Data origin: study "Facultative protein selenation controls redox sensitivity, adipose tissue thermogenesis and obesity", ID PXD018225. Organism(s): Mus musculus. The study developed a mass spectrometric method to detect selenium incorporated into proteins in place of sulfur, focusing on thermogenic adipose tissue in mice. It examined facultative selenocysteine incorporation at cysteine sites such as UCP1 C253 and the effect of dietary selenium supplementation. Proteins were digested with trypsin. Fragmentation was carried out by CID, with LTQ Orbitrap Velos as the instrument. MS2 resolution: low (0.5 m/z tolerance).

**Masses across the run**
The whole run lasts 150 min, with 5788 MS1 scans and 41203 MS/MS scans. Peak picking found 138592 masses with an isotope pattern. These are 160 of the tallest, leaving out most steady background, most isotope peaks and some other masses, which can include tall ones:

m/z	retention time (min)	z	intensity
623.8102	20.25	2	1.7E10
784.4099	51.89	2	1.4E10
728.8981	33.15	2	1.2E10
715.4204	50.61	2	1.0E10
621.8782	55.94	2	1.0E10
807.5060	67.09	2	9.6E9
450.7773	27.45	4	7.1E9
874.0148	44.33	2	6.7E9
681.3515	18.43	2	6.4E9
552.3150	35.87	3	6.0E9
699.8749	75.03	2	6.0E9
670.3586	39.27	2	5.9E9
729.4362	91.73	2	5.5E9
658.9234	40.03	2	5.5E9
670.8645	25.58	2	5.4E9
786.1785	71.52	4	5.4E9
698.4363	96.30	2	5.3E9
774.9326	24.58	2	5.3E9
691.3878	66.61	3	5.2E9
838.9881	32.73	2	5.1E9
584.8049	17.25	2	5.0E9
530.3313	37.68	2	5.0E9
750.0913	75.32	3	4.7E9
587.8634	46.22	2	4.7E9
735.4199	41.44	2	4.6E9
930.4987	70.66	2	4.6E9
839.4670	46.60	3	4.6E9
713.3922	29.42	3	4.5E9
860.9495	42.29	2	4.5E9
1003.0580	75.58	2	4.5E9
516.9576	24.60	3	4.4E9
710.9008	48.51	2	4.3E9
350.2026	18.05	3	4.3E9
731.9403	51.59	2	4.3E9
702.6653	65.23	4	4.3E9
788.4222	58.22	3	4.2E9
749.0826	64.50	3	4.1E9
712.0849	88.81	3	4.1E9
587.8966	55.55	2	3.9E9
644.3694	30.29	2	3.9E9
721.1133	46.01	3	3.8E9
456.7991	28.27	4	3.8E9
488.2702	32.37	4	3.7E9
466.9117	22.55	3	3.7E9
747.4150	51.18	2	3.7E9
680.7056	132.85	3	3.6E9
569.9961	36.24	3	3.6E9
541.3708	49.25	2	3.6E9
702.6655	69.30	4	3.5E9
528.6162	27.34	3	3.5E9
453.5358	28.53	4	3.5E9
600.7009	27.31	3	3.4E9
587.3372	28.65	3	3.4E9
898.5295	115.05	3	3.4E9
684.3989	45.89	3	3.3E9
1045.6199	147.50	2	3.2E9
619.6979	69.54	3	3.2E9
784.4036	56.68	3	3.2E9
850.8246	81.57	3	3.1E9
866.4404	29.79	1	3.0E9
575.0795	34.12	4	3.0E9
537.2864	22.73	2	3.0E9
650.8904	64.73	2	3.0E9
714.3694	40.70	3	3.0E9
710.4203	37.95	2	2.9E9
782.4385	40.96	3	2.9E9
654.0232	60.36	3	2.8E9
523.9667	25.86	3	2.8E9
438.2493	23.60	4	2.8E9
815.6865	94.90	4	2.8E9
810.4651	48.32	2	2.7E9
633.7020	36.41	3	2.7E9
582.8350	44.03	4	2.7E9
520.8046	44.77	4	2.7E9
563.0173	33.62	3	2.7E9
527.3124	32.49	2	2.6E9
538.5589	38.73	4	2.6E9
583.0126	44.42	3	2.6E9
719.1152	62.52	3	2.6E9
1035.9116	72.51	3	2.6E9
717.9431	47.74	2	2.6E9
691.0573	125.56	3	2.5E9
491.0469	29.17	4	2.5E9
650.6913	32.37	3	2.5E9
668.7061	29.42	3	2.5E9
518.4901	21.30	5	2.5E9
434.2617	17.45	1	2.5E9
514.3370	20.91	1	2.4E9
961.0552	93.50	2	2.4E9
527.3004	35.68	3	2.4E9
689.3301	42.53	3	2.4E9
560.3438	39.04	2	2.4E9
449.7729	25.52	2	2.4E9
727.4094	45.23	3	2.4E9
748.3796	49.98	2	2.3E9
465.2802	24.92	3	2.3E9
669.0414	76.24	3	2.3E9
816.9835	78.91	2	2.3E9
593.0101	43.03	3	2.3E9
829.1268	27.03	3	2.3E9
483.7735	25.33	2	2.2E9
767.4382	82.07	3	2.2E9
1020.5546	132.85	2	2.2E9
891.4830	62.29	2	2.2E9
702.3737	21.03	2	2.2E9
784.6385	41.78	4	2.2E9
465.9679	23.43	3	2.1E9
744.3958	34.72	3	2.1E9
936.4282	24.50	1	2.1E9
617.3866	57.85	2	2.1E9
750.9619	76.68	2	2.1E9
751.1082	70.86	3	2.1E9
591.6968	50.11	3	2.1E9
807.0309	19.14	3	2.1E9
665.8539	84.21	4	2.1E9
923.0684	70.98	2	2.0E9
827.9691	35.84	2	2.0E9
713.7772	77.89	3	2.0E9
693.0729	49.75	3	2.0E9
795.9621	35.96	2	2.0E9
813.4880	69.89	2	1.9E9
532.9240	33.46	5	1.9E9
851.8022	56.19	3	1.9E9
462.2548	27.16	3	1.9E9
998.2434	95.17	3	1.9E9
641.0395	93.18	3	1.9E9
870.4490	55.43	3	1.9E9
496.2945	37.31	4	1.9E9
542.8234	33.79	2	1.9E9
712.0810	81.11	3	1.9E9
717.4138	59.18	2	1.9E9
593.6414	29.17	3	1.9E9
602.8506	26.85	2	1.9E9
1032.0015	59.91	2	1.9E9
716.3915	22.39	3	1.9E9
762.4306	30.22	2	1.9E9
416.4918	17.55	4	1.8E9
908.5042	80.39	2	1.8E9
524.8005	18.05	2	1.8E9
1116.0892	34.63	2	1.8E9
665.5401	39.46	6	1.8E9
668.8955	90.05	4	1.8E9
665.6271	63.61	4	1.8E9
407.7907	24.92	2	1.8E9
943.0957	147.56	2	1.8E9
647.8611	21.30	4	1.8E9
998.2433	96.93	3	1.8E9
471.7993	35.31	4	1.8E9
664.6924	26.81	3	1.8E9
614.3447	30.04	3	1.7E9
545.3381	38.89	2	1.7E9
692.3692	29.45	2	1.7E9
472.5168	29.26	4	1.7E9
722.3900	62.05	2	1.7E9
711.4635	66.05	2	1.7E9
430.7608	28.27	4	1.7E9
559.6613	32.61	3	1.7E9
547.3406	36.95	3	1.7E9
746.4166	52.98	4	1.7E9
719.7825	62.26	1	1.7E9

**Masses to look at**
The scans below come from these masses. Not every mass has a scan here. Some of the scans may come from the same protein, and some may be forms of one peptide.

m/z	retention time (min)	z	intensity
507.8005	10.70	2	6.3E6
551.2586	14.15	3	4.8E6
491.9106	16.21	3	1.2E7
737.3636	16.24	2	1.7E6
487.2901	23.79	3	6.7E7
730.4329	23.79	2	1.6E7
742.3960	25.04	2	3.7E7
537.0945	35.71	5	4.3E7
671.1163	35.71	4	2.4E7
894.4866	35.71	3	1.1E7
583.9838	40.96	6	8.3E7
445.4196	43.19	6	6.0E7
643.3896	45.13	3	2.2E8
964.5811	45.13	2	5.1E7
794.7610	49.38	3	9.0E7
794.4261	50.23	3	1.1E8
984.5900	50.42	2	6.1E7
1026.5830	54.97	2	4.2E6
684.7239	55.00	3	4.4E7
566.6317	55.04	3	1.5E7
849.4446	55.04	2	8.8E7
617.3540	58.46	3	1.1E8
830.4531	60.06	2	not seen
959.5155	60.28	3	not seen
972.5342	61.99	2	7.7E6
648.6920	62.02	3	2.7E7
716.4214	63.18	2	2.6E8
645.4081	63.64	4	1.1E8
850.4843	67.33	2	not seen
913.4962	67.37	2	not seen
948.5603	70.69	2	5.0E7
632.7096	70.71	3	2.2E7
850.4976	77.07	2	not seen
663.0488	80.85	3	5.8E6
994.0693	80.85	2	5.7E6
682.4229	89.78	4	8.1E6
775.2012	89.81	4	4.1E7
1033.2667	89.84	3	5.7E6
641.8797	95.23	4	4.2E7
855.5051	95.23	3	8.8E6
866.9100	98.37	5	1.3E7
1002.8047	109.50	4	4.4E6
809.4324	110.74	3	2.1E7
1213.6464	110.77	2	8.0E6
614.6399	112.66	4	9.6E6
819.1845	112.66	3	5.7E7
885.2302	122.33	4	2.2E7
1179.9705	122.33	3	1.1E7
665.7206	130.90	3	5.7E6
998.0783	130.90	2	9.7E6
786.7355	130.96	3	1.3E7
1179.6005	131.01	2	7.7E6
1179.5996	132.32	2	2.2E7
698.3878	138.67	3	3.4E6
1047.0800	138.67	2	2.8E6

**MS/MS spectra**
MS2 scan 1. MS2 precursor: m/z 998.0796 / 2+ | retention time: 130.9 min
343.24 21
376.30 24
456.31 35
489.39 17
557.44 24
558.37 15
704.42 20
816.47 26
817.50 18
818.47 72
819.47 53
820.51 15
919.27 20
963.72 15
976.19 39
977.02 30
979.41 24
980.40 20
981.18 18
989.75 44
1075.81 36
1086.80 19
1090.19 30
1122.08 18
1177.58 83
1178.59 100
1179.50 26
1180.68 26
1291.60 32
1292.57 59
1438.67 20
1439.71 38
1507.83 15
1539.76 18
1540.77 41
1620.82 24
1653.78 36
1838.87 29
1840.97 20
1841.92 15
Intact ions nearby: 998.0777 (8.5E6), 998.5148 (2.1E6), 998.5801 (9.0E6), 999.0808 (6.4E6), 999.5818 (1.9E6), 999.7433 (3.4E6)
ID: [+229.1629]-LLTFNPTYC[+125.0477]VLK[+229.1629]
Confidence: 99%
Protein: Ubiquitin conjugation factor E4 A (Ube4a, E9Q735)
Matched peaks: 376.30 = y1+ | 489.39 = y2+ | 816.47 = y4+ | 979.41 = y5+ | 1177.58 = y7+ | 1291.60 = y8+ | 1438.67 = y9+ | 1539.76 = y10+ | 343.24 = b1+ | 456.31 = b2+ | 557.44 = b3+ | 704.42 = b4+ | 818.47 = b5+

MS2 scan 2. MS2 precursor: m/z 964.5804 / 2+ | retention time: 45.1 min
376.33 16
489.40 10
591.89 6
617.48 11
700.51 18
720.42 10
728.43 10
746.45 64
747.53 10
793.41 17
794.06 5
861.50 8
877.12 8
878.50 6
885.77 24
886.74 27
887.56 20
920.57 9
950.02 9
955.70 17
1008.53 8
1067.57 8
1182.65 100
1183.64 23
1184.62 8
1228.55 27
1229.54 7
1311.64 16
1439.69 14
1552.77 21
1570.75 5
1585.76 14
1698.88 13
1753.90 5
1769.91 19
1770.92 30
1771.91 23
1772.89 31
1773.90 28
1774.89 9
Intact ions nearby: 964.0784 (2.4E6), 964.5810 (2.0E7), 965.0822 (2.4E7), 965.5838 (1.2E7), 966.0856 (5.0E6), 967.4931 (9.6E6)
ID: [+229.1629]-IK[+229.1629]GYFDEQLK[+229.1629]
Confidence: 99%
Protein: Large ribosomal subunit protein mL49 (Mrpl49, Q9CQ40)
Matched peaks: 376.33 = y1+ | 489.40 = y2+ | 617.48 = y3+ | 746.45 = y4+ | 861.50 = y5+ | 1008.53 = y6+ | 1228.55 = y8+ | 1585.76 = y9+ | 793.41 = y9++ | 700.51 = b2+ | 920.57 = b4+ | 1067.57 = b5+ | 1182.65 = b6+ | 591.89 = b6++ | 1311.64 = b7+ | 1439.69 = b8+ | 720.42 = b8++ | 1552.77 = b9+ | 728.43 = y4-H2O+ | 955.70 = precursor-H2O++ | 747.53 = y4+ isotope | 1183.64 = b6+ isotope | 1229.54 = y8+ isotope

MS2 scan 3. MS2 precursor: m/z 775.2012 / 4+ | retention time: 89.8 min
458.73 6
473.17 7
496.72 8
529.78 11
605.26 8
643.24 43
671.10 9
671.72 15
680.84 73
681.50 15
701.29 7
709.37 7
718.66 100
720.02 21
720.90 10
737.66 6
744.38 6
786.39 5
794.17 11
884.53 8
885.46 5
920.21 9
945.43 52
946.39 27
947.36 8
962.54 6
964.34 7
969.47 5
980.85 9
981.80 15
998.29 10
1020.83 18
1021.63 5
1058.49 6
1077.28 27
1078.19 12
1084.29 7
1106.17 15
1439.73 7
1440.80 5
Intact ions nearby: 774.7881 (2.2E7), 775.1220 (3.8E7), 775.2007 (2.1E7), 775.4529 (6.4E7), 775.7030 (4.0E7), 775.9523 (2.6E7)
ID: [+229.1629]-AK[+229.1629]EEITK[+229.1629]VPENLLPFAVQC[+125.0477]R
Confidence: 90%
Protein: Ubiquitin conjugation factor E4 A (Ube4a, E9Q735)
Matched peaks: 701.29 = y5+ | 945.43 = y7+ | 473.17 = y7++ | 1058.49 = y8+ | 529.78 = y8++ | 458.73 = b4++ | 744.38 = b7++ | 794.17 = b8++ | 605.26 = b10+++ | 964.34 = b11++ | 1020.83 = b12++ | 680.84 = b12+++ | 1077.28 = b13++ | 718.66 = b13+++ | 643.24 = y10++ or b11+++ | 946.39 = y7+ isotope

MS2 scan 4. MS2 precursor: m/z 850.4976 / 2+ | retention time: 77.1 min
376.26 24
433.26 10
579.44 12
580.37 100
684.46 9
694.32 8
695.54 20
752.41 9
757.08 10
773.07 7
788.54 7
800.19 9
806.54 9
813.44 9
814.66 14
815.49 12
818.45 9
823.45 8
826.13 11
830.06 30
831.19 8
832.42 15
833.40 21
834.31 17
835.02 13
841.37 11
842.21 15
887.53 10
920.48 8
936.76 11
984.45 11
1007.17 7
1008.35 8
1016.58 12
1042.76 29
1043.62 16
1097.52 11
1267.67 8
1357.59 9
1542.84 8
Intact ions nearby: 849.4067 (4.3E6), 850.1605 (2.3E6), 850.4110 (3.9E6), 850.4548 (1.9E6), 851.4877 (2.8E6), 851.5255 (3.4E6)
ID: [+229.1629]-LC[+125.0477]IEGNIAVGK[+229.1629]
Confidence: 99%
Protein: Deoxyguanosine kinase, mitochondrial (Dguok, Q9QX60)
Matched peaks: 376.26 = y1+ | 433.26 = y2+ | 887.53 = y7+ | 1016.58 = y8+ | 1357.59 = y10+ | 684.46 = b3+ | 813.44 = b4+ | 984.45 = b6+ | 1097.52 = b7+ | 1267.67 = b9+ | 841.37 = precursor-H2O++

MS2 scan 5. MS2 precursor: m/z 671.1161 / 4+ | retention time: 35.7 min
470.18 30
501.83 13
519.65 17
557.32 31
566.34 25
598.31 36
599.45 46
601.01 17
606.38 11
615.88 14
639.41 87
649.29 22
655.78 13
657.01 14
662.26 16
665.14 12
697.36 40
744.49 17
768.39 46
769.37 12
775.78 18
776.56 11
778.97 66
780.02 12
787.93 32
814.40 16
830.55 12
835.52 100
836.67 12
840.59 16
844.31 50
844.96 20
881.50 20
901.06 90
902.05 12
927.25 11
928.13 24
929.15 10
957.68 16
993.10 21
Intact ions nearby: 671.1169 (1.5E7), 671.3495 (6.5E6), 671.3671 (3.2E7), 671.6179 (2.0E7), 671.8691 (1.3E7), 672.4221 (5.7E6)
ID: [+229.1629]-HLQEAGHEVEAGSLLLAVQGTHR
Confidence: 99%
Protein: Neuroblastoma amplified sequence (Nbas, E9Q411)
Matched peaks: 470.18 = y4+ | 598.31 = y5+ | 697.36 = y6+ | 768.39 = y7+ | 881.50 = y8+ | 775.78 = y15++ | 840.59 = y16++ | 649.29 = y19+++ | 501.83 = b7++ | 566.34 = b8++ | 615.88 = b9++ | 744.49 = b12++ | 787.93 = b13++ | 844.31 = b14++ | 901.06 = b15++ | 957.68 = b16++ | 993.10 = b17++ | 778.97 = b13-H2O++ | 835.52 = b14-H2O++ | 769.37 = y7+ isotope

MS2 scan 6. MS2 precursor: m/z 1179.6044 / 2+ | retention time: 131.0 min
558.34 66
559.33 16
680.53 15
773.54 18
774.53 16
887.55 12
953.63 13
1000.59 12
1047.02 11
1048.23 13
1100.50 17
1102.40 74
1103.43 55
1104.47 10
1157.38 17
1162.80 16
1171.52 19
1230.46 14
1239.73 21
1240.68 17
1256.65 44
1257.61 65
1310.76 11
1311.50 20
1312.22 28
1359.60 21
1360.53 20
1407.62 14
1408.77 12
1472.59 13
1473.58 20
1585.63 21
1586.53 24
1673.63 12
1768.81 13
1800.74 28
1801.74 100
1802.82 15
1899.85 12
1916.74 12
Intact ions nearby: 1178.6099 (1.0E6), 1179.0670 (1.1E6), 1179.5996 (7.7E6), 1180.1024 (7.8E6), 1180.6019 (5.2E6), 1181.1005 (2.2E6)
ID: [+229.1629]-VNDSNC[+125.0477]DQELLSLLVDAR
Confidence: 90%
Protein: Neuroblastoma amplified sequence (Nbas, E9Q411)
Matched peaks: 773.54 = y7+ | 1256.65 = y11+ | 1800.74 = y15+ | 558.34 = b3+ | 1102.40 = b7+ | 1230.46 = b8+ | 1359.60 = b9+ | 1472.59 = b10+ | 1585.63 = b11+ | 1239.73 = y11-NH3+ | 1768.81 = b13-NH3+ | 559.33 = b3+ isotope | 1103.43 = b7+ isotope | 1240.68 = y11-NH3+ isotope | 1360.53 = b9+ isotope | 1586.53 = b11+ isotope

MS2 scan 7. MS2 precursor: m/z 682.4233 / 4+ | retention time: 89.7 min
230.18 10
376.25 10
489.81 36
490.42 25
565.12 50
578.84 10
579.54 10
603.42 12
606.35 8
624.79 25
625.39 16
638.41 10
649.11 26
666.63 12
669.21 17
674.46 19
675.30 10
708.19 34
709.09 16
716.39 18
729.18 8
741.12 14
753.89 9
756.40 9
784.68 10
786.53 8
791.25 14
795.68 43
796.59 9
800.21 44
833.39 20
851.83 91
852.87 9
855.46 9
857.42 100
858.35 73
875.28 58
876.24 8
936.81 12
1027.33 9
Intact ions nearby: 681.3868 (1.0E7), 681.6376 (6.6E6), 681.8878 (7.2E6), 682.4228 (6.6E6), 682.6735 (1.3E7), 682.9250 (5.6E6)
ID: [+229.1629]-IFLAPK[+229.1629]PAPLLESPFK[+229.1629]DR
Confidence: 99%
Protein: AP-3 complex subunit beta-1 (Ap3b1, Q9Z1T1)
Matched peaks: 489.81 = y6++ | 716.39 = y10++ | 800.21 = y12++ | 1027.33 = y14++ | 795.68 = y17+++ | 490.42 = b2+ | 603.42 = b3+ | 674.46 = b4+ | 565.12 = b6++ | 649.11 = b8++ | 753.89 = b10++ | 875.28 = b12++ | 851.83 = b17+++ | 675.30 = b4+ isotope

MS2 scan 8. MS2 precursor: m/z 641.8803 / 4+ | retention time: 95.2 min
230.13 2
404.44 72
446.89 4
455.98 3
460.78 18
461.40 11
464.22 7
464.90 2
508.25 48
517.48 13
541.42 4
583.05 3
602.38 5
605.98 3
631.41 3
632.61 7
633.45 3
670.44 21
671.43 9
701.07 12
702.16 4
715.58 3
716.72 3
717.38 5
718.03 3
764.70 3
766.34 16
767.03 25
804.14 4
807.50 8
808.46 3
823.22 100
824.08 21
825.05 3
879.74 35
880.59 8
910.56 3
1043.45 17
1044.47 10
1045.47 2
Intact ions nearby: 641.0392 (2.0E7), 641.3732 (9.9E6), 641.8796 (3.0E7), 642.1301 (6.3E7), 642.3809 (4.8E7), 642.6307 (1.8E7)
ID: [+229.1629]-IVVEHIIMK[+229.1629]PSC[+125.0477]PLFVR
Confidence: 99%
Protein: Transmembrane protein 33 (Tmem33, Q9CR67)
Matched peaks: 631.41 = y5+ | 1043.45 = y8+ | 701.07 = y9++ | 766.34 = y10++ | 823.22 = y11++ | 879.74 = y12++ | 632.61 = y13+++ | 541.42 = b3+ | 670.44 = b4+ | 807.50 = b5+ | 404.44 = b5++ | 460.78 = b6++ | 517.48 = b7++ | 583.05 = b8++ | 508.25 = b9+++ | 671.43 = b4+ isotope | 808.46 = b5+ isotope | 1044.47 = y8+ isotope

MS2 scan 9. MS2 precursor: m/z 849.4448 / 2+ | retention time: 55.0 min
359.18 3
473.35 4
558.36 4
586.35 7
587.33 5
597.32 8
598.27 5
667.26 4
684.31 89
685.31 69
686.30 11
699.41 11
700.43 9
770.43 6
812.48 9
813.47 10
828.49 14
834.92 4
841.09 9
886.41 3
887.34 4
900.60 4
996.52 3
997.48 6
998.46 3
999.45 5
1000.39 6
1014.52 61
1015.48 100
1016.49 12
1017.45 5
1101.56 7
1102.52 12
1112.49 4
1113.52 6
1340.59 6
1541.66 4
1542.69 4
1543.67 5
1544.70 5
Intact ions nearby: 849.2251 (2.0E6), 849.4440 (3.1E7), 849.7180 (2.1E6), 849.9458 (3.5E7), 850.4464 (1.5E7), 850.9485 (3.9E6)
ID: [+229.1629]-ENLLLSDSPPC[+125.0477]R
Confidence: 99%
Protein: Rho-associated protein kinase 2 (Rock2, P70336)
Matched peaks: 597.32 = y4+ | 684.31 = y5+ | 886.41 = y7+ | 999.45 = y8+ | 1112.49 = y9+ | 359.18 = b1+ | 473.35 = b2+ | 586.35 = b3+ | 699.41 = b4+ | 812.48 = b5+ | 1014.52 = b7+ | 1101.56 = b8+ | 667.26 = y5-NH3+ | 996.52 = b7-H2O+ | 997.48 = b7-NH3+ | 558.36 = a3+ | 998.46 = b7-NH3+ isotope

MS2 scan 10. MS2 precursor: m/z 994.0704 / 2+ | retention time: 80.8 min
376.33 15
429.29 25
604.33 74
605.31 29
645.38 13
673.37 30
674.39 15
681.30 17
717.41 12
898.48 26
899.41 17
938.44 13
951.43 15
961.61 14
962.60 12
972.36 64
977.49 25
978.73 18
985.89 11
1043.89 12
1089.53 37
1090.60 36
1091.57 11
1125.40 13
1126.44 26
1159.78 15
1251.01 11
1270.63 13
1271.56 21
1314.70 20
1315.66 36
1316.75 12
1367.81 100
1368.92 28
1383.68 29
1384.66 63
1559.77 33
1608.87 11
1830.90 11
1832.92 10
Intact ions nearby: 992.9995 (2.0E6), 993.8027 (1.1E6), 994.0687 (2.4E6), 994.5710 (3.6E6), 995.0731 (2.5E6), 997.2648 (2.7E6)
ID: [+229.1629]-AQPFPQPQFIPMK[+229.1629]
Confidence: 99%
Protein: Tyrosine-protein kinase transmembrane receptor ROR2 (Ror2, Q9Z138)
Matched peaks: 376.33 = y1+ | 604.33 = y3+ | 717.41 = y4+ | 1089.53 = y7+ | 1314.70 = y9+ | 429.29 = b2+ | 673.37 = b4+ | 898.48 = b6+ | 1270.63 = b9+ | 1383.68 = b10+ | 977.49 = b7-H2O+ | 645.38 = a4+ | 605.31 = y3+ isotope | 674.39 = b4+ isotope | 899.41 = b6+ isotope

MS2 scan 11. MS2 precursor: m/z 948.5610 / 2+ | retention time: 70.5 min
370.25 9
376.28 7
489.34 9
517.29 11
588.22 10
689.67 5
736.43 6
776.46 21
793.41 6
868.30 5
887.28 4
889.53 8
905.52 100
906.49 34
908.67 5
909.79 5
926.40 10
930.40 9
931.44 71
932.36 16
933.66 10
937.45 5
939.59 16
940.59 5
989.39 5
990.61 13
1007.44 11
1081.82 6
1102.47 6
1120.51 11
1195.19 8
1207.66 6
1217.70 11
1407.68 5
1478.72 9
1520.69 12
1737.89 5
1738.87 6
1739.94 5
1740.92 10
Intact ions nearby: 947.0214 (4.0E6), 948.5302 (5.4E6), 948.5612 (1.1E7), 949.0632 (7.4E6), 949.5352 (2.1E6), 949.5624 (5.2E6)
ID: [+229.1629]-TSSSSGGLTISSLLK[+229.1629]
Confidence: 99%
Protein: Vacuolar protein sorting-associated protein 53 homolog (Vps53, Q8CCB4)
Matched peaks: 376.28 = y1+ | 489.34 = y2+ | 776.46 = y5+ | 889.53 = y6+ | 990.61 = y7+ | 1217.70 = y10+ | 1478.72 = y13+ | 736.43 = b6+ | 793.41 = b7+ | 1007.44 = b9+ | 1120.51 = b10+ | 1207.66 = b11+ | 1407.68 = b13+ | 1520.69 = b14+ | 989.39 = b9-H2O+ | 1102.47 = b10-H2O+ | 939.59 = precursor-H2O++

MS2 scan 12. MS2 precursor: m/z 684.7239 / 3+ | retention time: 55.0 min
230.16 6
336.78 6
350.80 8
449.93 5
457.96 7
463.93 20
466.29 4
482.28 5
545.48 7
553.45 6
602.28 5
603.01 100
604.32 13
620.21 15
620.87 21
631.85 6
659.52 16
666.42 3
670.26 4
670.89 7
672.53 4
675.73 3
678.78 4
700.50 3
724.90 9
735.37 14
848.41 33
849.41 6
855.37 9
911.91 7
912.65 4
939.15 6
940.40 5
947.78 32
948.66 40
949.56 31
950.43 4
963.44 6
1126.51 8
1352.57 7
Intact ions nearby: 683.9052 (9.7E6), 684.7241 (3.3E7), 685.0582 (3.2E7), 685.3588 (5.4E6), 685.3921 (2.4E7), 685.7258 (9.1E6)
ID: [+229.1629]-LK[+229.1629]PEYDIMC[+125.0477]K[+229.1629]
Confidence: 99%
Protein: Obg-like ATPase 1 (Ola1, Q9CZ30)
Matched peaks: 604.32 = y2+ | 735.37 = y3+ | 848.41 = y4+ | 963.44 = y5+ | 482.28 = y5++ | 1126.51 = y6+ | 1352.57 = y8+ | 855.37 = y9++ | 700.50 = b2+ | 350.80 = b2++ | 463.93 = b4++ | 545.48 = b5++ | 603.01 = b6++ | 659.52 = b7++ | 724.90 = b8++ | 620.21 = y7-NH3++ | 672.53 = a2+ | 678.78 = precursor-H2O+++ | 849.41 = y4+ isotope

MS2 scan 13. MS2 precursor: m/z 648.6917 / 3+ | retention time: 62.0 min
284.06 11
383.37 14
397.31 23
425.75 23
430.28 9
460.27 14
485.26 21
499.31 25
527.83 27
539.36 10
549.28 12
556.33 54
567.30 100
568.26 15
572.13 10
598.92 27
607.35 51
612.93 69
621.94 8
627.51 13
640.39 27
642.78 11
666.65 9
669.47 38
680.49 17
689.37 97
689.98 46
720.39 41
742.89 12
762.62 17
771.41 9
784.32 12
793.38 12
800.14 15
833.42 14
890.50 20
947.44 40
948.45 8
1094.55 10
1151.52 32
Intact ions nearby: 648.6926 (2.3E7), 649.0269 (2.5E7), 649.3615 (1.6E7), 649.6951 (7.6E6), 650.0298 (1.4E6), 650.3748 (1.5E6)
ID: [+229.1629]-LSHPEGFGGLIFTSPR
Confidence: 99%
Protein: Uroporphyrinogen-III synthase (Uros, P51163)
Matched peaks: 460.27 = y4+ | 607.35 = y5+ | 720.39 = y6+ | 833.42 = y7+ | 890.50 = y8+ | 947.44 = y9+ | 1094.55 = y10+ | 1151.52 = y11+ | 689.37 = y13++ | 430.28 = b2+ | 567.30 = b3+ | 284.06 = b3++ | 397.31 = b5++ | 425.75 = b6++ | 499.31 = b7++ | 527.83 = b8++ | 556.33 = b9++ | 612.93 = b10++ | 669.47 = b11++ | 742.89 = b12++ | 680.49 = y13-H2O++ | 549.28 = b3-H2O+ | 539.36 = a3+ | 793.38 = b5+ or b13++ | 642.78 = precursor-H2O+++ | 568.26 = b3+ isotope | 948.45 = y9+ isotope

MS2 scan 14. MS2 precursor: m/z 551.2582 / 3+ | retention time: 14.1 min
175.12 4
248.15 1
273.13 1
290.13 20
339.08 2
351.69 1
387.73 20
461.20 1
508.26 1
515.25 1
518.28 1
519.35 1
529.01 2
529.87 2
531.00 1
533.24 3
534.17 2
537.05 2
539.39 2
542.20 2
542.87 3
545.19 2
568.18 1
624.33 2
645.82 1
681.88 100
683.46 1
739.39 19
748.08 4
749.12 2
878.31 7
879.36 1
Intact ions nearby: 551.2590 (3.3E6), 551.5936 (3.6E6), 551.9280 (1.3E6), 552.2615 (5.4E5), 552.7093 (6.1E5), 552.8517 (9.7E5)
ID: [+229.1629]-GSREDFYYDDR
Confidence: 99%
Protein: RNA-binding protein 7 (Rbm7, Q9CQT2)
Matched peaks: 175.12 = y1+ | 290.13 = y2+ | 878.31 = y6+ | 387.73 = b5++ | 542.87 = b7++ | 681.88 = b9++ | 739.39 = b10++ | 545.19 = precursor-H2O+++ | 879.36 = y6+ isotope

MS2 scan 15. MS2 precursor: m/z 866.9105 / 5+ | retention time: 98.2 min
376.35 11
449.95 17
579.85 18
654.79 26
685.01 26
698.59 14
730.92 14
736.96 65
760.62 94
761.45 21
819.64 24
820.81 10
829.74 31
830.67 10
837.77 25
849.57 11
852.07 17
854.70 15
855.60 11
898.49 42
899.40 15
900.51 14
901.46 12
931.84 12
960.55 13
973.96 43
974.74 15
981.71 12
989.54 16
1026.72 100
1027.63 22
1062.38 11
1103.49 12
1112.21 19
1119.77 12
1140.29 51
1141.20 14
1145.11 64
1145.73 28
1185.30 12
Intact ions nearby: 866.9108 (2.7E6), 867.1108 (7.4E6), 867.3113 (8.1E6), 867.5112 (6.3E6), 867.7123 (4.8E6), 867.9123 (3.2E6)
ID: [+229.1629]-K[+229.1629]K[+229.1629]PIQEPEVPQMDAPSVK[+229.1629]PIFGVPLVDAVER
Confidence: 90%
Protein: RalA-binding protein 1 (Ralbp1, Q62172)
Matched peaks: 898.49 = y8+ | 449.95 = y8++ | 1026.72 = y17++ | 685.01 = y17+++ | 1062.38 = y18++ | 1119.77 = y19++ | 1185.30 = y20++ | 819.64 = b8++ | 981.71 = b11++ | 1140.29 = b14++ | 1112.21 = b22+++ | 1145.11 = b23+++ | 973.96 = y25+++ or b18+++ | 899.40 = y8+ isotope

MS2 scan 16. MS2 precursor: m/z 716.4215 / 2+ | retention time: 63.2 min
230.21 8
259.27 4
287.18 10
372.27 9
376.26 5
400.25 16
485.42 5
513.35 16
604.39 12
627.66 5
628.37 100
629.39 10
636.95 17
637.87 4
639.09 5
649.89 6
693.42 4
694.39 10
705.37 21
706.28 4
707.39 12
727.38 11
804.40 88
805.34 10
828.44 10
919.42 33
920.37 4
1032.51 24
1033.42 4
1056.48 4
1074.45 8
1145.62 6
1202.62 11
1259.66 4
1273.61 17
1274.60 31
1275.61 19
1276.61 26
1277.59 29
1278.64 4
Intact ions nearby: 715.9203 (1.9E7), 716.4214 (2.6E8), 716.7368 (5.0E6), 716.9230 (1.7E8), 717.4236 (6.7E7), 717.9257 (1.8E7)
ID: [+229.1629]-GLLDVTC[+125.0477]K[+229.1629]
Confidence: 99%
Protein: S-phase kinase-associated protein 1 (Skp1, Q9WTX5)
Matched peaks: 376.26 = y1+ | 604.39 = y2+ | 705.37 = y3+ | 804.40 = y4+ | 919.42 = y5+ | 1032.51 = y6+ | 1145.62 = y7+ | 287.18 = b1+ | 400.25 = b2+ | 513.35 = b3+ | 628.37 = b4+ | 727.38 = b5+ | 828.44 = b6+ | 1056.48 = b7+ | 259.27 = a1+ | 372.27 = a2+ | 485.42 = a3+ | 707.39 = precursor-H2O++ | 629.39 = b4+ isotope | 706.28 = y3+ isotope | 805.34 = y4+ isotope | 920.37 = y5+ isotope | 1033.42 = y6+ isotope

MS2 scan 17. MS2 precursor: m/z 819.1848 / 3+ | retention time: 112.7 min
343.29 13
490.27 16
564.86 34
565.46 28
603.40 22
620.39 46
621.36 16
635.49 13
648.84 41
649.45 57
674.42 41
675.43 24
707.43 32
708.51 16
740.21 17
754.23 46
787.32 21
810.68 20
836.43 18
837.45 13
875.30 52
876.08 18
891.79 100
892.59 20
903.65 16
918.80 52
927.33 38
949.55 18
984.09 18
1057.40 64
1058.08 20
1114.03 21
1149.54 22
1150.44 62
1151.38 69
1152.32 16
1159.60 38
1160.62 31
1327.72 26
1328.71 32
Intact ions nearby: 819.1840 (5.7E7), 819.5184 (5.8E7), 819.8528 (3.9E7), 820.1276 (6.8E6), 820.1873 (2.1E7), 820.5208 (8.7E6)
Relative to scan 7, this peptide measures about 271.13 Da lighter. Shared peaks include scan 7's b2+, b3+, b4+, b6++, b8++, b10++ and b12++. Moved by the same mass, divided by the ion's charge: scan 7's y14++ to 891.79 (y12++ here).
ID: [+229.1629]-IFLAPK[+229.1629]PAPLLESPFK[+229.1629]
Confidence: 99%
Protein: AP-3 complex subunit beta-1 (Ap3b1, Q9Z1T1)
Matched peaks: 620.39 = y3+ | 707.43 = y4+ | 836.43 = y5+ | 949.55 = y6+ | 1159.60 = y8+ | 1327.72 = y10+ | 891.79 = y12++ | 927.33 = y13++ | 984.09 = y14++ | 1057.40 = y15++ | 343.29 = b1+ | 490.27 = b2+ | 603.40 = b3+ | 674.42 = b4+ | 564.86 = b6++ | 648.84 = b8++ | 754.23 = b10++ | 810.68 = b11++ | 875.30 = b12++ | 918.80 = b13++ | 621.36 = y3+ isotope | 708.51 = y4+ isotope | 837.45 = y5+ isotope | 1160.62 = y8+ isotope

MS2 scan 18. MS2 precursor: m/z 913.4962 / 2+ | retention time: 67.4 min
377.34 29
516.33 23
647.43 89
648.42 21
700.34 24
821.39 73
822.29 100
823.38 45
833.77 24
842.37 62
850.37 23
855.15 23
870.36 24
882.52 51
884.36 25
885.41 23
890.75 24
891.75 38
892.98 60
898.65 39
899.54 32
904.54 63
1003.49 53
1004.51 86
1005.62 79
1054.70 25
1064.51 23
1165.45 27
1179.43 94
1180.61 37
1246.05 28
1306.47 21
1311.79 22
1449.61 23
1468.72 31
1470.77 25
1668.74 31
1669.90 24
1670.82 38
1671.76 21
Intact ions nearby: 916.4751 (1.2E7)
ID: [+229.1629]-FSGC[+125.0477]TLTDGTLK[+229.1629]
Confidence: 90%
Protein: Vacuolar protein sorting-associated protein 53 homolog (Vps53, Q8CCB4)
Matched peaks: 647.43 = y4+ | 1449.61 = y11+ | 377.34 = b1+ | 850.37 = b5+ | 1064.51 = b7+ | 1179.43 = b8+ | 904.54 = precursor-H2O++ | 648.42 = y4+ isotope | 1180.61 = b8+ isotope

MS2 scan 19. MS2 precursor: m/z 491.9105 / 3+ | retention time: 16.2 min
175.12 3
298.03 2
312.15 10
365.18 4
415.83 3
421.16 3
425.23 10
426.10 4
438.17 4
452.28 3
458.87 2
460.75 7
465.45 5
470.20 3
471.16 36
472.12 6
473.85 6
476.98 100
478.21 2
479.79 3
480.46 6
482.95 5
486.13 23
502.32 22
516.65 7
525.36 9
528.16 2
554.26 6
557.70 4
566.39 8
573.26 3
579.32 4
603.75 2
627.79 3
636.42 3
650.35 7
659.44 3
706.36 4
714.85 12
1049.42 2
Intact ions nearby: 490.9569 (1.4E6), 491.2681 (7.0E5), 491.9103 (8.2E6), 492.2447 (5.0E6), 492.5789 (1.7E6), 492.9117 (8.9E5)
ID: [+229.1629]-C[+125.0477]NQGYELHR
Confidence: 90%
Protein: EGF-containing fibulin-like extracellular matrix protein 2 (Efemp2, Q9WVJ9)
Matched peaks: 175.12 = y1+ | 312.15 = y2+ | 425.23 = y3+ | 460.75 = b5++ | 1049.42 = b6+ | 525.36 = b6++ | 650.35 = b8++ | 486.13 = precursor-H2O+++

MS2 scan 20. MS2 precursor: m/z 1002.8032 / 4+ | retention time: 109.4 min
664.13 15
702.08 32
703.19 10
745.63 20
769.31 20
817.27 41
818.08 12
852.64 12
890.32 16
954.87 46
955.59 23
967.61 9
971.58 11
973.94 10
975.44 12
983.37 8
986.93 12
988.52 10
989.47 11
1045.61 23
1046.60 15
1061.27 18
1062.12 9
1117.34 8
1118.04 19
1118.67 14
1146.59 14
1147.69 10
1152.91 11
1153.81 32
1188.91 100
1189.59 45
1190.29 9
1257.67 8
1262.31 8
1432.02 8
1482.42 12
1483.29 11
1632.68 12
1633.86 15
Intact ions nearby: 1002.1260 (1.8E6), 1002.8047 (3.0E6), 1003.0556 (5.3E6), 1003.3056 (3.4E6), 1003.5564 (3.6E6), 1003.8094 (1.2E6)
ID: [+229.1629]-K[+229.1629]EQGTLTGMNETSATLIAAPQNFTPSMILQK[+229.1629]
Confidence: 60%
Competing matches: anything else (confidence 40%)
Protein: AP-3 complex subunit beta-1 (Ap3b1, Q9Z1T1), if the peptide is right
Matched peaks: 1045.61 = y7+ | 1146.59 = y8+ | 1632.68 = y12+ | 817.27 = y12++ | 852.64 = y13++ | 1061.27 = b16++ | 1118.04 = b17++ | 1152.91 = b18++ | 1188.91 = b19++ | 1432.02 = b23++ | 1482.42 = b24++ | 1046.60 = y7+ isotope | 1147.69 = y8+ isotope

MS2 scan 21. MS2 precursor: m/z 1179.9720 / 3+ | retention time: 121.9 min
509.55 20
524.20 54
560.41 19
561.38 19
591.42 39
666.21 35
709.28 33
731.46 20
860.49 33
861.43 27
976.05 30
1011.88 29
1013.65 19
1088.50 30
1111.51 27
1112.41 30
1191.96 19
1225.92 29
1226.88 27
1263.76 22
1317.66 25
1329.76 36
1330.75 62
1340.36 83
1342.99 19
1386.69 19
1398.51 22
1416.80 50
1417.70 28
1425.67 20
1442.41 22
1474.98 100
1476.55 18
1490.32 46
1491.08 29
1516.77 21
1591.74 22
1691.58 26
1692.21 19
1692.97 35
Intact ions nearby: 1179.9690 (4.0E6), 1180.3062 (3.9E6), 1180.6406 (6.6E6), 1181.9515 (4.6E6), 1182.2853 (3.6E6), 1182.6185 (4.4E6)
ID: [+229.1629]-FTLPGDIDIDSIAYEELSPADK[+229.1629]EPSK[+229.1629]
Confidence: 90%
Protein: Neuroblastoma amplified sequence (Nbas, E9Q411)
Matched peaks: 560.41 = y3+ | 1329.76 = y8+ | 1416.80 = y9+ | 976.05 = y13++ | 1011.88 = y14++ | 1111.51 = y16++ | 1225.92 = y18++ | 591.42 = b3+ | 860.49 = b6+ | 1088.50 = b8+ | 1516.77 = b12+ | 1330.75 = y20-H2O++ | 1386.69 = b11-NH3+ | 1425.67 = y22++ or b22++ | 1417.70 = y9+ isotope

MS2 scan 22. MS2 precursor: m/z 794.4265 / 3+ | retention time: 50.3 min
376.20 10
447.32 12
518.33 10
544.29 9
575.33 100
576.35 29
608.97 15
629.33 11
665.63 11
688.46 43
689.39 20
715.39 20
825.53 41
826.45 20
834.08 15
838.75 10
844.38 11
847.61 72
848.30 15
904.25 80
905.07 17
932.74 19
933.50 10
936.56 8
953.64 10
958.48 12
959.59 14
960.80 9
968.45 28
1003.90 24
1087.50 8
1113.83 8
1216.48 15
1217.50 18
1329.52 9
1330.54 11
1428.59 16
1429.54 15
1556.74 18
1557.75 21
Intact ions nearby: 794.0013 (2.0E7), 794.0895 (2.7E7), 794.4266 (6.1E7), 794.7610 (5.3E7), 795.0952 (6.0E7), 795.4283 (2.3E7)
ID: [+229.1629]-SC[+125.0477]AVENEELVQHLGAAK[+229.1629]
Confidence: 99%
Protein: Trafficking kinesin-binding protein 1 (Trak1, Q6PD31)
Matched peaks: 376.20 = y1+ | 447.32 = y2+ | 518.33 = y3+ | 575.33 = y4+ | 688.46 = y5+ | 825.53 = y6+ | 953.64 = y7+ | 834.08 = y13++ | 715.39 = b4+ | 844.38 = b5+ | 958.48 = b6+ | 1087.50 = b7+ | 544.29 = b7++ | 1216.48 = b8+ | 608.97 = b8++ | 1329.52 = b9+ | 665.63 = b9++ | 1428.59 = b10+ | 1556.74 = b11+ | 847.61 = b12++ | 904.25 = b13++ | 932.74 = b14++ | 968.45 = b15++ | 1003.90 = b16++ | 936.56 = y7-NH3+ | 576.35 = y4+ isotope | 689.39 = y5+ isotope | 826.45 = y6+ isotope | 1429.54 = b10+ isotope | 1557.75 = b11+ isotope

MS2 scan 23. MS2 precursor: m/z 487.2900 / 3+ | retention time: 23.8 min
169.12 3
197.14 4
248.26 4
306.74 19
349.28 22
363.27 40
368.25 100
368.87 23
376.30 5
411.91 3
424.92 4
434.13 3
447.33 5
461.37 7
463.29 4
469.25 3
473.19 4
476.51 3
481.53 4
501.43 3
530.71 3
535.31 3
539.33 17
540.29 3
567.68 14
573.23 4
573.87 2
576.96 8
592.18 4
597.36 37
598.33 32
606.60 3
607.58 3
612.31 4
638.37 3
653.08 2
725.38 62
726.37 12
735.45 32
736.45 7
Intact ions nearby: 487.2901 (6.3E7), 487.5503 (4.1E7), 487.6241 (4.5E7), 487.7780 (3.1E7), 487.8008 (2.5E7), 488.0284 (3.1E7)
ID: [+229.1629]-MHNIPVYK[+229.1629]
Confidence: 99%
Protein: Large ribosomal subunit protein mL49 (Mrpl49, Q9CQ40)
Matched peaks: 376.30 = y1+ | 539.33 = y2+ | 638.37 = y3+ | 735.45 = y4+ | 368.25 = y4++ | 424.92 = y5++ | 612.31 = b3+ | 306.74 = b3++ | 725.38 = b4+ | 363.27 = b4++ | 411.91 = b5++ | 461.37 = b6++ | 540.29 = y2+ isotope | 726.37 = b4+ isotope | 736.45 = y4+ isotope

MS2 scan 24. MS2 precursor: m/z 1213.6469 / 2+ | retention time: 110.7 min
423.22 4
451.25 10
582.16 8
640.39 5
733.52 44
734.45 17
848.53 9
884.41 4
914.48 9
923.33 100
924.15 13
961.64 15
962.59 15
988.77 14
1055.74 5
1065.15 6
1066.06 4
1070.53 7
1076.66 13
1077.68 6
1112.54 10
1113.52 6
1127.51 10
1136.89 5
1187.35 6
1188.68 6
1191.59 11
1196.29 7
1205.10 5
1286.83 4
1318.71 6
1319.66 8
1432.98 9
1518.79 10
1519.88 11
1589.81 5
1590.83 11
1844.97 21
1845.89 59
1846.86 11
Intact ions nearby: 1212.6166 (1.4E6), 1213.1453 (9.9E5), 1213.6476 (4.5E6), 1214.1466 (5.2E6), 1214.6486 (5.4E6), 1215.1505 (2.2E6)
ID: [+42.0106]-MNYMPGTASLIEDIDK[+229.1629]K[+229.1629]
Confidence: 99%
Protein: U6 snRNA-associated Sm-like protein LSm1 (Lsm1, Q8VC85)
Matched peaks: 733.52 = y2+ | 848.53 = y3+ | 961.64 = y4+ | 1076.66 = y5+ | 1318.71 = y7+ | 1518.79 = y9+ | 1589.81 = y10+ | 1844.97 = y13+ | 923.33 = y13++ | 988.77 = y14++ | 1070.53 = y15++ | 1127.51 = y16++ | 451.25 = b3+ | 582.16 = b4+ | 1188.68 = y6-NH3+ | 423.22 = a3+ | 914.48 = y13-H2O++ or y13-NH3++ | 734.45 = y2+ isotope | 1077.68 = y5+ isotope | 1519.88 = y9+ isotope

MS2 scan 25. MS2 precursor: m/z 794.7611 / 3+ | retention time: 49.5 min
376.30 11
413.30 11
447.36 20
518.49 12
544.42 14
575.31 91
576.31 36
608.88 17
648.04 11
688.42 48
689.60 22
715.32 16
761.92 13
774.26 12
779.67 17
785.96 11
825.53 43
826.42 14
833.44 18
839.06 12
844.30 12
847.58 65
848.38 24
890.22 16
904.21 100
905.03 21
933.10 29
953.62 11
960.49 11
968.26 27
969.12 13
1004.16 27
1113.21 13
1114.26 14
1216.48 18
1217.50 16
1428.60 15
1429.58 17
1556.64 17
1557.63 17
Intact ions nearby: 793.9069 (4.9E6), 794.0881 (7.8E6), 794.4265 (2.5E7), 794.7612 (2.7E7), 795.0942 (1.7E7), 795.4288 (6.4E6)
ID: [+229.1629]-SC[+125.0477]AVENEELVQHLGAAK[+229.1629] via the M+1 peak
Confidence: 98%
Protein: Trafficking kinesin-binding protein 1 (Trak1, Q6PD31)
Matched peaks: 376.30 = y1+ | 447.36 = y2+ | 575.31 = y4+ | 688.42 = y5+ | 825.53 = y6+ | 413.30 = y6++ | 953.62 = y7+ | 648.04 = y10++ | 715.32 = b4+ | 844.30 = b5+ | 544.42 = b7++ | 1216.48 = b8+ | 608.88 = b8++ | 1428.60 = b10+ | 1556.64 = b11+ | 847.58 = b12++ | 904.21 = b13++ | 968.26 = b15++ | 518.49 = y3+ or y8-NH3++ | 576.31 = y4+ isotope | 689.60 = y5+ isotope | 826.42 = y6+ isotope | 1217.50 = b8+ isotope | 1557.63 = b11+ isotope

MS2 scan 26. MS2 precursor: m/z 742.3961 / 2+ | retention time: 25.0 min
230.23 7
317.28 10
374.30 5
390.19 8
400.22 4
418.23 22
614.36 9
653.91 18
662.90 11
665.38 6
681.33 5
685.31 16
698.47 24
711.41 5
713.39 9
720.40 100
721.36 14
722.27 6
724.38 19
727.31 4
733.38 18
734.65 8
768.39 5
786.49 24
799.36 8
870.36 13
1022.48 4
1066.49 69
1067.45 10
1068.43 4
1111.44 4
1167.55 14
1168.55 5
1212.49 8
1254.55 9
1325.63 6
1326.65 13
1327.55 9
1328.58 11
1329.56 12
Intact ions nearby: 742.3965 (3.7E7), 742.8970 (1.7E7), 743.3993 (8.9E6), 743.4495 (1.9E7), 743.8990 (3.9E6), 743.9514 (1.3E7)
ID: [+229.1629]-STPVATPC[+125.0477]TPR
Confidence: 99%
Protein: Trafficking kinesin-binding protein 1 (Trak1, Q6PD31)
Matched peaks: 698.47 = y5+ | 799.36 = y6+ | 870.36 = y7+ | 1066.49 = y9+ | 1167.55 = y10+ | 317.28 = b1+ | 418.23 = b2+ | 614.36 = b4+ | 685.31 = b5+ | 786.49 = b6+ | 1111.44 = b8+ | 1212.49 = b9+ | 681.33 = y5-NH3+ | 768.39 = b6-H2O+ | 390.19 = a2+ | 733.38 = precursor-H2O++ | 1067.45 = y9+ isotope | 1168.55 = y10+ isotope

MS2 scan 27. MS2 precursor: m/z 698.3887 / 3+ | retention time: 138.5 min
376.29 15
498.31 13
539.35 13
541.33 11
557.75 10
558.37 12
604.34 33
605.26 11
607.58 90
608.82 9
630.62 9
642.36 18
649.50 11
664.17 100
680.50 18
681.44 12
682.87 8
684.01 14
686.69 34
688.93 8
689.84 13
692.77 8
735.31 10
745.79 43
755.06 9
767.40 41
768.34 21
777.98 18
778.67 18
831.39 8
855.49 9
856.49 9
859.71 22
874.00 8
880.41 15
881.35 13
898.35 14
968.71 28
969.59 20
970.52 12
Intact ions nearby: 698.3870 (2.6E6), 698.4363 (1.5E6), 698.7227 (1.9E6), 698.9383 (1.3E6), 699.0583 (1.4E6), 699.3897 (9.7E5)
ID: [+229.1629]-LVPELSDMVIYC[+125.0477]K[+229.1629]
Confidence: 90%
Protein: 1-phosphatidylinositol 4,5-bisphosphate phosphodiesterase delta-1 (Plcd1, Q8R3B1)
Matched peaks: 376.29 = y1+ | 604.34 = y2+ | 767.40 = y3+ | 880.41 = y4+ | 777.98 = y10++ | 539.35 = b3+ | 557.75 = b8++ | 607.58 = b9++ | 664.17 = b10++ | 745.79 = b11++ | 859.71 = b12++ | 605.26 = y2+ isotope | 768.34 = y3+ isotope

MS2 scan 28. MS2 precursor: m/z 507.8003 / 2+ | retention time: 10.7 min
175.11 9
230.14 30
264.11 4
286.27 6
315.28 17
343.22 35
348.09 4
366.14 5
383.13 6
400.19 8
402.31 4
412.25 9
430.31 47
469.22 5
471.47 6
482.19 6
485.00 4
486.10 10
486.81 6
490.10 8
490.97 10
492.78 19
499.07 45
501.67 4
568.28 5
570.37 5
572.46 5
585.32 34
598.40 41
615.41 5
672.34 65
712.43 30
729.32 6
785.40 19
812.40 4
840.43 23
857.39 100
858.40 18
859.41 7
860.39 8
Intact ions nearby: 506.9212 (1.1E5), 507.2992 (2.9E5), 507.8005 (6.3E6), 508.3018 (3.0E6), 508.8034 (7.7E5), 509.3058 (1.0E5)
ID: [+229.1629]-LSPANQR
Confidence: 85%
Competing matches: anything else (confidence 15%)
Matched peaks: 175.11 = y1+ | 585.32 = y5+ | 672.34 = y6+ | 343.22 = b1+ | 430.31 = b2+ | 598.40 = b4+ | 712.43 = b5+ | 840.43 = b6+ | 286.27 = y2-NH3+ | 400.19 = y3-NH3+ | 568.28 = y5-NH3+ | 412.25 = b2-H2O+ | 315.28 = a1+ | 402.31 = a2+ | 570.37 = a4+ | 812.40 = a6+ | 499.07 = precursor-H2O++

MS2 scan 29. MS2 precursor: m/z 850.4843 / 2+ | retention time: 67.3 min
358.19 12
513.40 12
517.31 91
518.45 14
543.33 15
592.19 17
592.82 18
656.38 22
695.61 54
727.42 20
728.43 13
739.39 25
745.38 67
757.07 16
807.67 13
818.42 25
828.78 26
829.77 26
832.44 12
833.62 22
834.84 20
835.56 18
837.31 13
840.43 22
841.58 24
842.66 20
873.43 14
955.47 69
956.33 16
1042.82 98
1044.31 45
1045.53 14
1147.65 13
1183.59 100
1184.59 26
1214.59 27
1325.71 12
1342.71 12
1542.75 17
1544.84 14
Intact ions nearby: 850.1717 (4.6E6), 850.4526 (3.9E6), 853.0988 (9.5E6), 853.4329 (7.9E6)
ID: [+229.1629]-QQGIALDLDALGTR
Confidence: 99%
Protein: ATP-binding cassette sub-family A member 9 (Abca9, Q8K449)
Matched peaks: 517.31 = y5+ | 745.38 = y7+ | 1044.31 = y10+ | 1214.59 = y12+ | 1342.71 = y13+ | 358.19 = b1+ | 543.33 = b3+ | 656.38 = b4+ | 727.42 = b5+ | 840.43 = b6+ | 955.47 = b7+ | 1183.59 = b9+ | 1325.71 = y13-NH3+ | 841.58 = precursor-H2O++ | 518.45 = y5+ isotope | 956.33 = b7+ isotope | 1184.59 = b9+ isotope

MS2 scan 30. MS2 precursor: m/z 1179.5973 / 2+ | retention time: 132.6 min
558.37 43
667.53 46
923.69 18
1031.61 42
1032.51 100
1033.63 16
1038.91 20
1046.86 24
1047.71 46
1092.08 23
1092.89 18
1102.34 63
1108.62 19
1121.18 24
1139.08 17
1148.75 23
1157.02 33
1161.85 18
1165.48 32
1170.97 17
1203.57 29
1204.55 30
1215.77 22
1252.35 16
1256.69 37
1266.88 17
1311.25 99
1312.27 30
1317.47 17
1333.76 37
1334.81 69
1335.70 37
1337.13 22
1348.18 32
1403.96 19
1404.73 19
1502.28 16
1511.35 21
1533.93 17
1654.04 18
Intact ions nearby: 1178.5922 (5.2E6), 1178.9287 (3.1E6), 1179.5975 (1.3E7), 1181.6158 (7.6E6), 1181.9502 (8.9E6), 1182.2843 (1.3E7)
Same precursor as scan 6, but 2 min later. Shared peaks include scan 6's b3+, b7+ and y11+.
ID: [+229.1629]-VNDSNC[+125.0477]DQELLSLLVDAR
Confidence: 60%
Competing matches: [+229.1629]-PYK[+229.1629]C[+125.0477]LEC[+125.0477]M[+15.9949]RSFTR (confidence 5%); anything else (confidence 35%)
Protein: Neuroblastoma amplified sequence (Nbas, E9Q411), if the peptide is right
Matched peaks, assuming the first: 1256.69 = y11+ | 558.37 = b3+ | 1102.34 = b7+

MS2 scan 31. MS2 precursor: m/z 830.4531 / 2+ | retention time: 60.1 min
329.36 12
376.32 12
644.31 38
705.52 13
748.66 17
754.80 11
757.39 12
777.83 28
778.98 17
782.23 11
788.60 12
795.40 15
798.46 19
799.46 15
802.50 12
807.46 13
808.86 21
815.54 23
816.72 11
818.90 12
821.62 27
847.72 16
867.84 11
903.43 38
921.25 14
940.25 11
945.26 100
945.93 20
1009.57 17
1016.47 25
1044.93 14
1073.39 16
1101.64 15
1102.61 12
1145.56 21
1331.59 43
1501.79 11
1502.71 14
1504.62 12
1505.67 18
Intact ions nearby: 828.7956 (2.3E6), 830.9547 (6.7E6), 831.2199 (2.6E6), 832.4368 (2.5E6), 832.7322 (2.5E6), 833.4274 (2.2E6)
ID: [+229.1629]-VWELGGC[+125.0477]ANK[+229.1629]
Confidence: 99%
Protein: Signal recognition particle receptor subunit alpha (Srpra, Q9DBG7)
Matched peaks: 376.32 = y1+ | 903.43 = y6+ | 1016.47 = y7+ | 1145.56 = y8+ | 1331.59 = y9+ | 644.31 = b3+ | 757.39 = b4+ | 821.62 = precursor-H2O++

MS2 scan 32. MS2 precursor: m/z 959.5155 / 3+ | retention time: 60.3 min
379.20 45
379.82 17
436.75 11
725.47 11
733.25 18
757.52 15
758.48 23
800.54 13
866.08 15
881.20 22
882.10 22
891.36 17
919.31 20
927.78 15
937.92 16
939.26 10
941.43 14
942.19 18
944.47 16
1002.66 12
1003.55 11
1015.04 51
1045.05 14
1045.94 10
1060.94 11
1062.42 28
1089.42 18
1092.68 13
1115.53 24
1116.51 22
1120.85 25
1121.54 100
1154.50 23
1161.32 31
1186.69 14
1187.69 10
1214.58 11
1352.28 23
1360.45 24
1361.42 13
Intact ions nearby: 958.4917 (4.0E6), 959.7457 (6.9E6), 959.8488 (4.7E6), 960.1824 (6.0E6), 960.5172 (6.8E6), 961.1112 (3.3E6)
ID: [+229.1629]-NLVGSGSEIQFLSEAQDDPQK[+229.1629]R
Confidence: 90%
Protein: UDP-glucuronic acid decarboxylase 1 (Uxs1, Q91XL3)
Matched peaks: 436.75 = y5++ | 1115.53 = y7+ | 1186.69 = y8+ | 758.48 = y11++ | 1089.42 = y17++ | 1161.32 = y19++ | 1214.58 = b10+ | 379.20 = y4++ or b6++ | 757.52 = y4+ or b6+ | 1060.94 = y16++ or b18++ | 1187.69 = y8+ isotope

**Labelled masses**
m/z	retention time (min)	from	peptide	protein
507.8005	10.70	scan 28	[+229.1629]-LSPANQR	-
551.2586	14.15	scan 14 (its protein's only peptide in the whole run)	[+229.1629]-GSREDFYYDDR	Rbm7 (rests on one peptide)
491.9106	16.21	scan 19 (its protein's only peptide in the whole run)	[+229.1629]-C[+125.0477]NQGYELHR	Efemp2 (rests on one peptide)
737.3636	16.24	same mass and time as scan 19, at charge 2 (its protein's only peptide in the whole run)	[+229.1629]-C[+125.0477]NQGYELHR	Efemp2 (rests on one peptide)
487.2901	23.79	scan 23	[+229.1629]-MHNIPVYK[+229.1629]	Mrpl49
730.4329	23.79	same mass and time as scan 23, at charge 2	[+229.1629]-MHNIPVYK[+229.1629]	Mrpl49
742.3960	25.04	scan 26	[+229.1629]-STPVATPC[+125.0477]TPR	Trak1
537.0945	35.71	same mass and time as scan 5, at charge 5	[+229.1629]-HLQEAGHEVEAGSLLLAVQGTHR	Nbas
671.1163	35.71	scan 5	[+229.1629]-HLQEAGHEVEAGSLLLAVQGTHR	Nbas
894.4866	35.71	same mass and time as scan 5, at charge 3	[+229.1629]-HLQEAGHEVEAGSLLLAVQGTHR	Nbas
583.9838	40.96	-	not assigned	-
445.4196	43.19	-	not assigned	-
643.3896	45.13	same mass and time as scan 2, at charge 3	[+229.1629]-IK[+229.1629]GYFDEQLK[+229.1629]	Mrpl49
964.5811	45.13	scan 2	[+229.1629]-IK[+229.1629]GYFDEQLK[+229.1629]	Mrpl49
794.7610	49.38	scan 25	[+229.1629]-SC[+125.0477]AVENEELVQHLGAAK[+229.1629] via the M+1 peak	Trak1
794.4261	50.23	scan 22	[+229.1629]-SC[+125.0477]AVENEELVQHLGAAK[+229.1629]	Trak1
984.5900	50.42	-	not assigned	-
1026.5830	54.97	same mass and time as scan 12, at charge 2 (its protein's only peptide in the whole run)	[+229.1629]-LK[+229.1629]PEYDIMC[+125.0477]K[+229.1629]	Ola1 (rests on one peptide)
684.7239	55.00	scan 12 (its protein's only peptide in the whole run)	[+229.1629]-LK[+229.1629]PEYDIMC[+125.0477]K[+229.1629]	Ola1 (rests on one peptide)
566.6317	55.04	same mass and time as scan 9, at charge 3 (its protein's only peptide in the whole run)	[+229.1629]-ENLLLSDSPPC[+125.0477]R	Rock2 (rests on one peptide)
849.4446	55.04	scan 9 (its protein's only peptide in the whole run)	[+229.1629]-ENLLLSDSPPC[+125.0477]R	Rock2 (rests on one peptide)
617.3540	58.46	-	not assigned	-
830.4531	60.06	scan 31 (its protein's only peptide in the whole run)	[+229.1629]-VWELGGC[+125.0477]ANK[+229.1629]	Srpra (rests on one peptide)
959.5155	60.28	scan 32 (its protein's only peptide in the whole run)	[+229.1629]-NLVGSGSEIQFLSEAQDDPQK[+229.1629]R	Uxs1 (rests on one peptide)
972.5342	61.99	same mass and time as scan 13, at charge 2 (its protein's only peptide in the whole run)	[+229.1629]-LSHPEGFGGLIFTSPR	Uros (rests on one peptide)
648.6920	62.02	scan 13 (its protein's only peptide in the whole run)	[+229.1629]-LSHPEGFGGLIFTSPR	Uros (rests on one peptide)
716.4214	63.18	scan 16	[+229.1629]-GLLDVTC[+125.0477]K[+229.1629]	Skp1
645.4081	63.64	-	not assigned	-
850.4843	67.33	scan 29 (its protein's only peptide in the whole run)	[+229.1629]-QQGIALDLDALGTR	Abca9 (rests on one peptide)
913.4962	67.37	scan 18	[+229.1629]-FSGC[+125.0477]TLTDGTLK[+229.1629]	Vps53
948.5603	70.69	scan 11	[+229.1629]-TSSSSGGLTISSLLK[+229.1629]	Vps53
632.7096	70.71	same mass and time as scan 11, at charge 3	[+229.1629]-TSSSSGGLTISSLLK[+229.1629]	Vps53
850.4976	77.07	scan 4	[+229.1629]-LC[+125.0477]IEGNIAVGK[+229.1629]	Dguok
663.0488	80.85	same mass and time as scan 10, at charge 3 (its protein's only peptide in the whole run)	[+229.1629]-AQPFPQPQFIPMK[+229.1629]	Ror2 (rests on one peptide)
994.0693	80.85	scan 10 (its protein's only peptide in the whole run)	[+229.1629]-AQPFPQPQFIPMK[+229.1629]	Ror2 (rests on one peptide)
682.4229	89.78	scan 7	[+229.1629]-IFLAPK[+229.1629]PAPLLESPFK[+229.1629]DR	Ap3b1
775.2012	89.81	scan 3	[+229.1629]-AK[+229.1629]EEITK[+229.1629]VPENLLPFAVQC[+125.0477]R	Ube4a
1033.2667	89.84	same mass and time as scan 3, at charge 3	[+229.1629]-AK[+229.1629]EEITK[+229.1629]VPENLLPFAVQC[+125.0477]R	Ube4a
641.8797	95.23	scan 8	[+229.1629]-IVVEHIIMK[+229.1629]PSC[+125.0477]PLFVR	Tmem33
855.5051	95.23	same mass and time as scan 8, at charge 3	[+229.1629]-IVVEHIIMK[+229.1629]PSC[+125.0477]PLFVR	Tmem33
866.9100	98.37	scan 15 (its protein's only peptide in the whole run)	[+229.1629]-K[+229.1629]K[+229.1629]PIQEPEVPQMDAPSVK[+229.1629]PIFGVPLVDAVER	Ralbp1 (rests on one peptide)
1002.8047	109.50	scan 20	[+229.1629]-K[+229.1629]EQGTLTGMNETSATLIAAPQNFTPSMILQK[+229.1629] (uncertain)	Ap3b1, if the peptide is right
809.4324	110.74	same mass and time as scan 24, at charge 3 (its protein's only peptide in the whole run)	[+42.0106]-MNYMPGTASLIEDIDK[+229.1629]K[+229.1629]	Lsm1 (rests on one peptide)
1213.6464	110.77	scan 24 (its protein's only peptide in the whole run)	[+42.0106]-MNYMPGTASLIEDIDK[+229.1629]K[+229.1629]	Lsm1 (rests on one peptide)
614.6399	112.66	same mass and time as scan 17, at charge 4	[+229.1629]-IFLAPK[+229.1629]PAPLLESPFK[+229.1629]	Ap3b1
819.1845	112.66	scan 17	[+229.1629]-IFLAPK[+229.1629]PAPLLESPFK[+229.1629]	Ap3b1
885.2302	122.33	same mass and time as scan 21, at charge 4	[+229.1629]-FTLPGDIDIDSIAYEELSPADK[+229.1629]EPSK[+229.1629]	Nbas
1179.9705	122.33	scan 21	[+229.1629]-FTLPGDIDIDSIAYEELSPADK[+229.1629]EPSK[+229.1629]	Nbas
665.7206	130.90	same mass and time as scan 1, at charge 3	[+229.1629]-LLTFNPTYC[+125.0477]VLK[+229.1629]	Ube4a
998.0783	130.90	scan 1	[+229.1629]-LLTFNPTYC[+125.0477]VLK[+229.1629]	Ube4a
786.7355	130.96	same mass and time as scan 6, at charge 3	[+229.1629]-VNDSNC[+125.0477]DQELLSLLVDAR	Nbas
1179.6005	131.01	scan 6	[+229.1629]-VNDSNC[+125.0477]DQELLSLLVDAR	Nbas
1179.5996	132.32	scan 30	[+229.1629]-VNDSNC[+125.0477]DQELLSLLVDAR (uncertain)	Nbas, if the peptide is right
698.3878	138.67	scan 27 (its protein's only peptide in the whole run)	[+229.1629]-LVPELSDMVIYC[+125.0477]K[+229.1629]	Plcd1 (rests on one peptide)
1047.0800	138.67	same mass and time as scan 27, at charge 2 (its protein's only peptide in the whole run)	[+229.1629]-LVPELSDMVIYC[+125.0477]K[+229.1629]	Plcd1 (rests on one peptide)

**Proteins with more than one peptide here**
- Scans 1 and 3: 2 peptides of Ubiquitin conjugation factor E4 A (Ube4a, E9Q735). These scans cover residues 184-203 and 457-468 of its 1028 residues.
- Scans 2 and 23: 2 peptides of Large ribosomal subunit protein mL49 (Mrpl49, Q9CQ40). These scans cover residues 91-98 and 149-158 of its 166 residues.
- Scans 5, 6 and 21: 3 peptides of Neuroblastoma amplified sequence (Nbas, E9Q411). These scans cover residues 626-651, 2266-2283 and 2318-2340 of its 2356 residues. Scan 30 may belong here too.
- Scans 7 and 17: 2 peptides of AP-3 complex subunit beta-1 (Ap3b1, Q9Z1T1). These scans cover residues 598-615 of its 1105 residues. Scan 20 may belong here too.
- Scans 11 and 18: 2 peptides of Vacuolar protein sorting-associated protein 53 homolog (Vps53, Q8CCB4). These scans cover residues 362-373 and 520-534 of its 832 residues.
- Scans 22, 25 and 26: 2 peptides of Trafficking kinesin-binding protein 1 (Trak1, Q6PD31). These scans cover residues 299-315 and 703-713 of its 939 residues.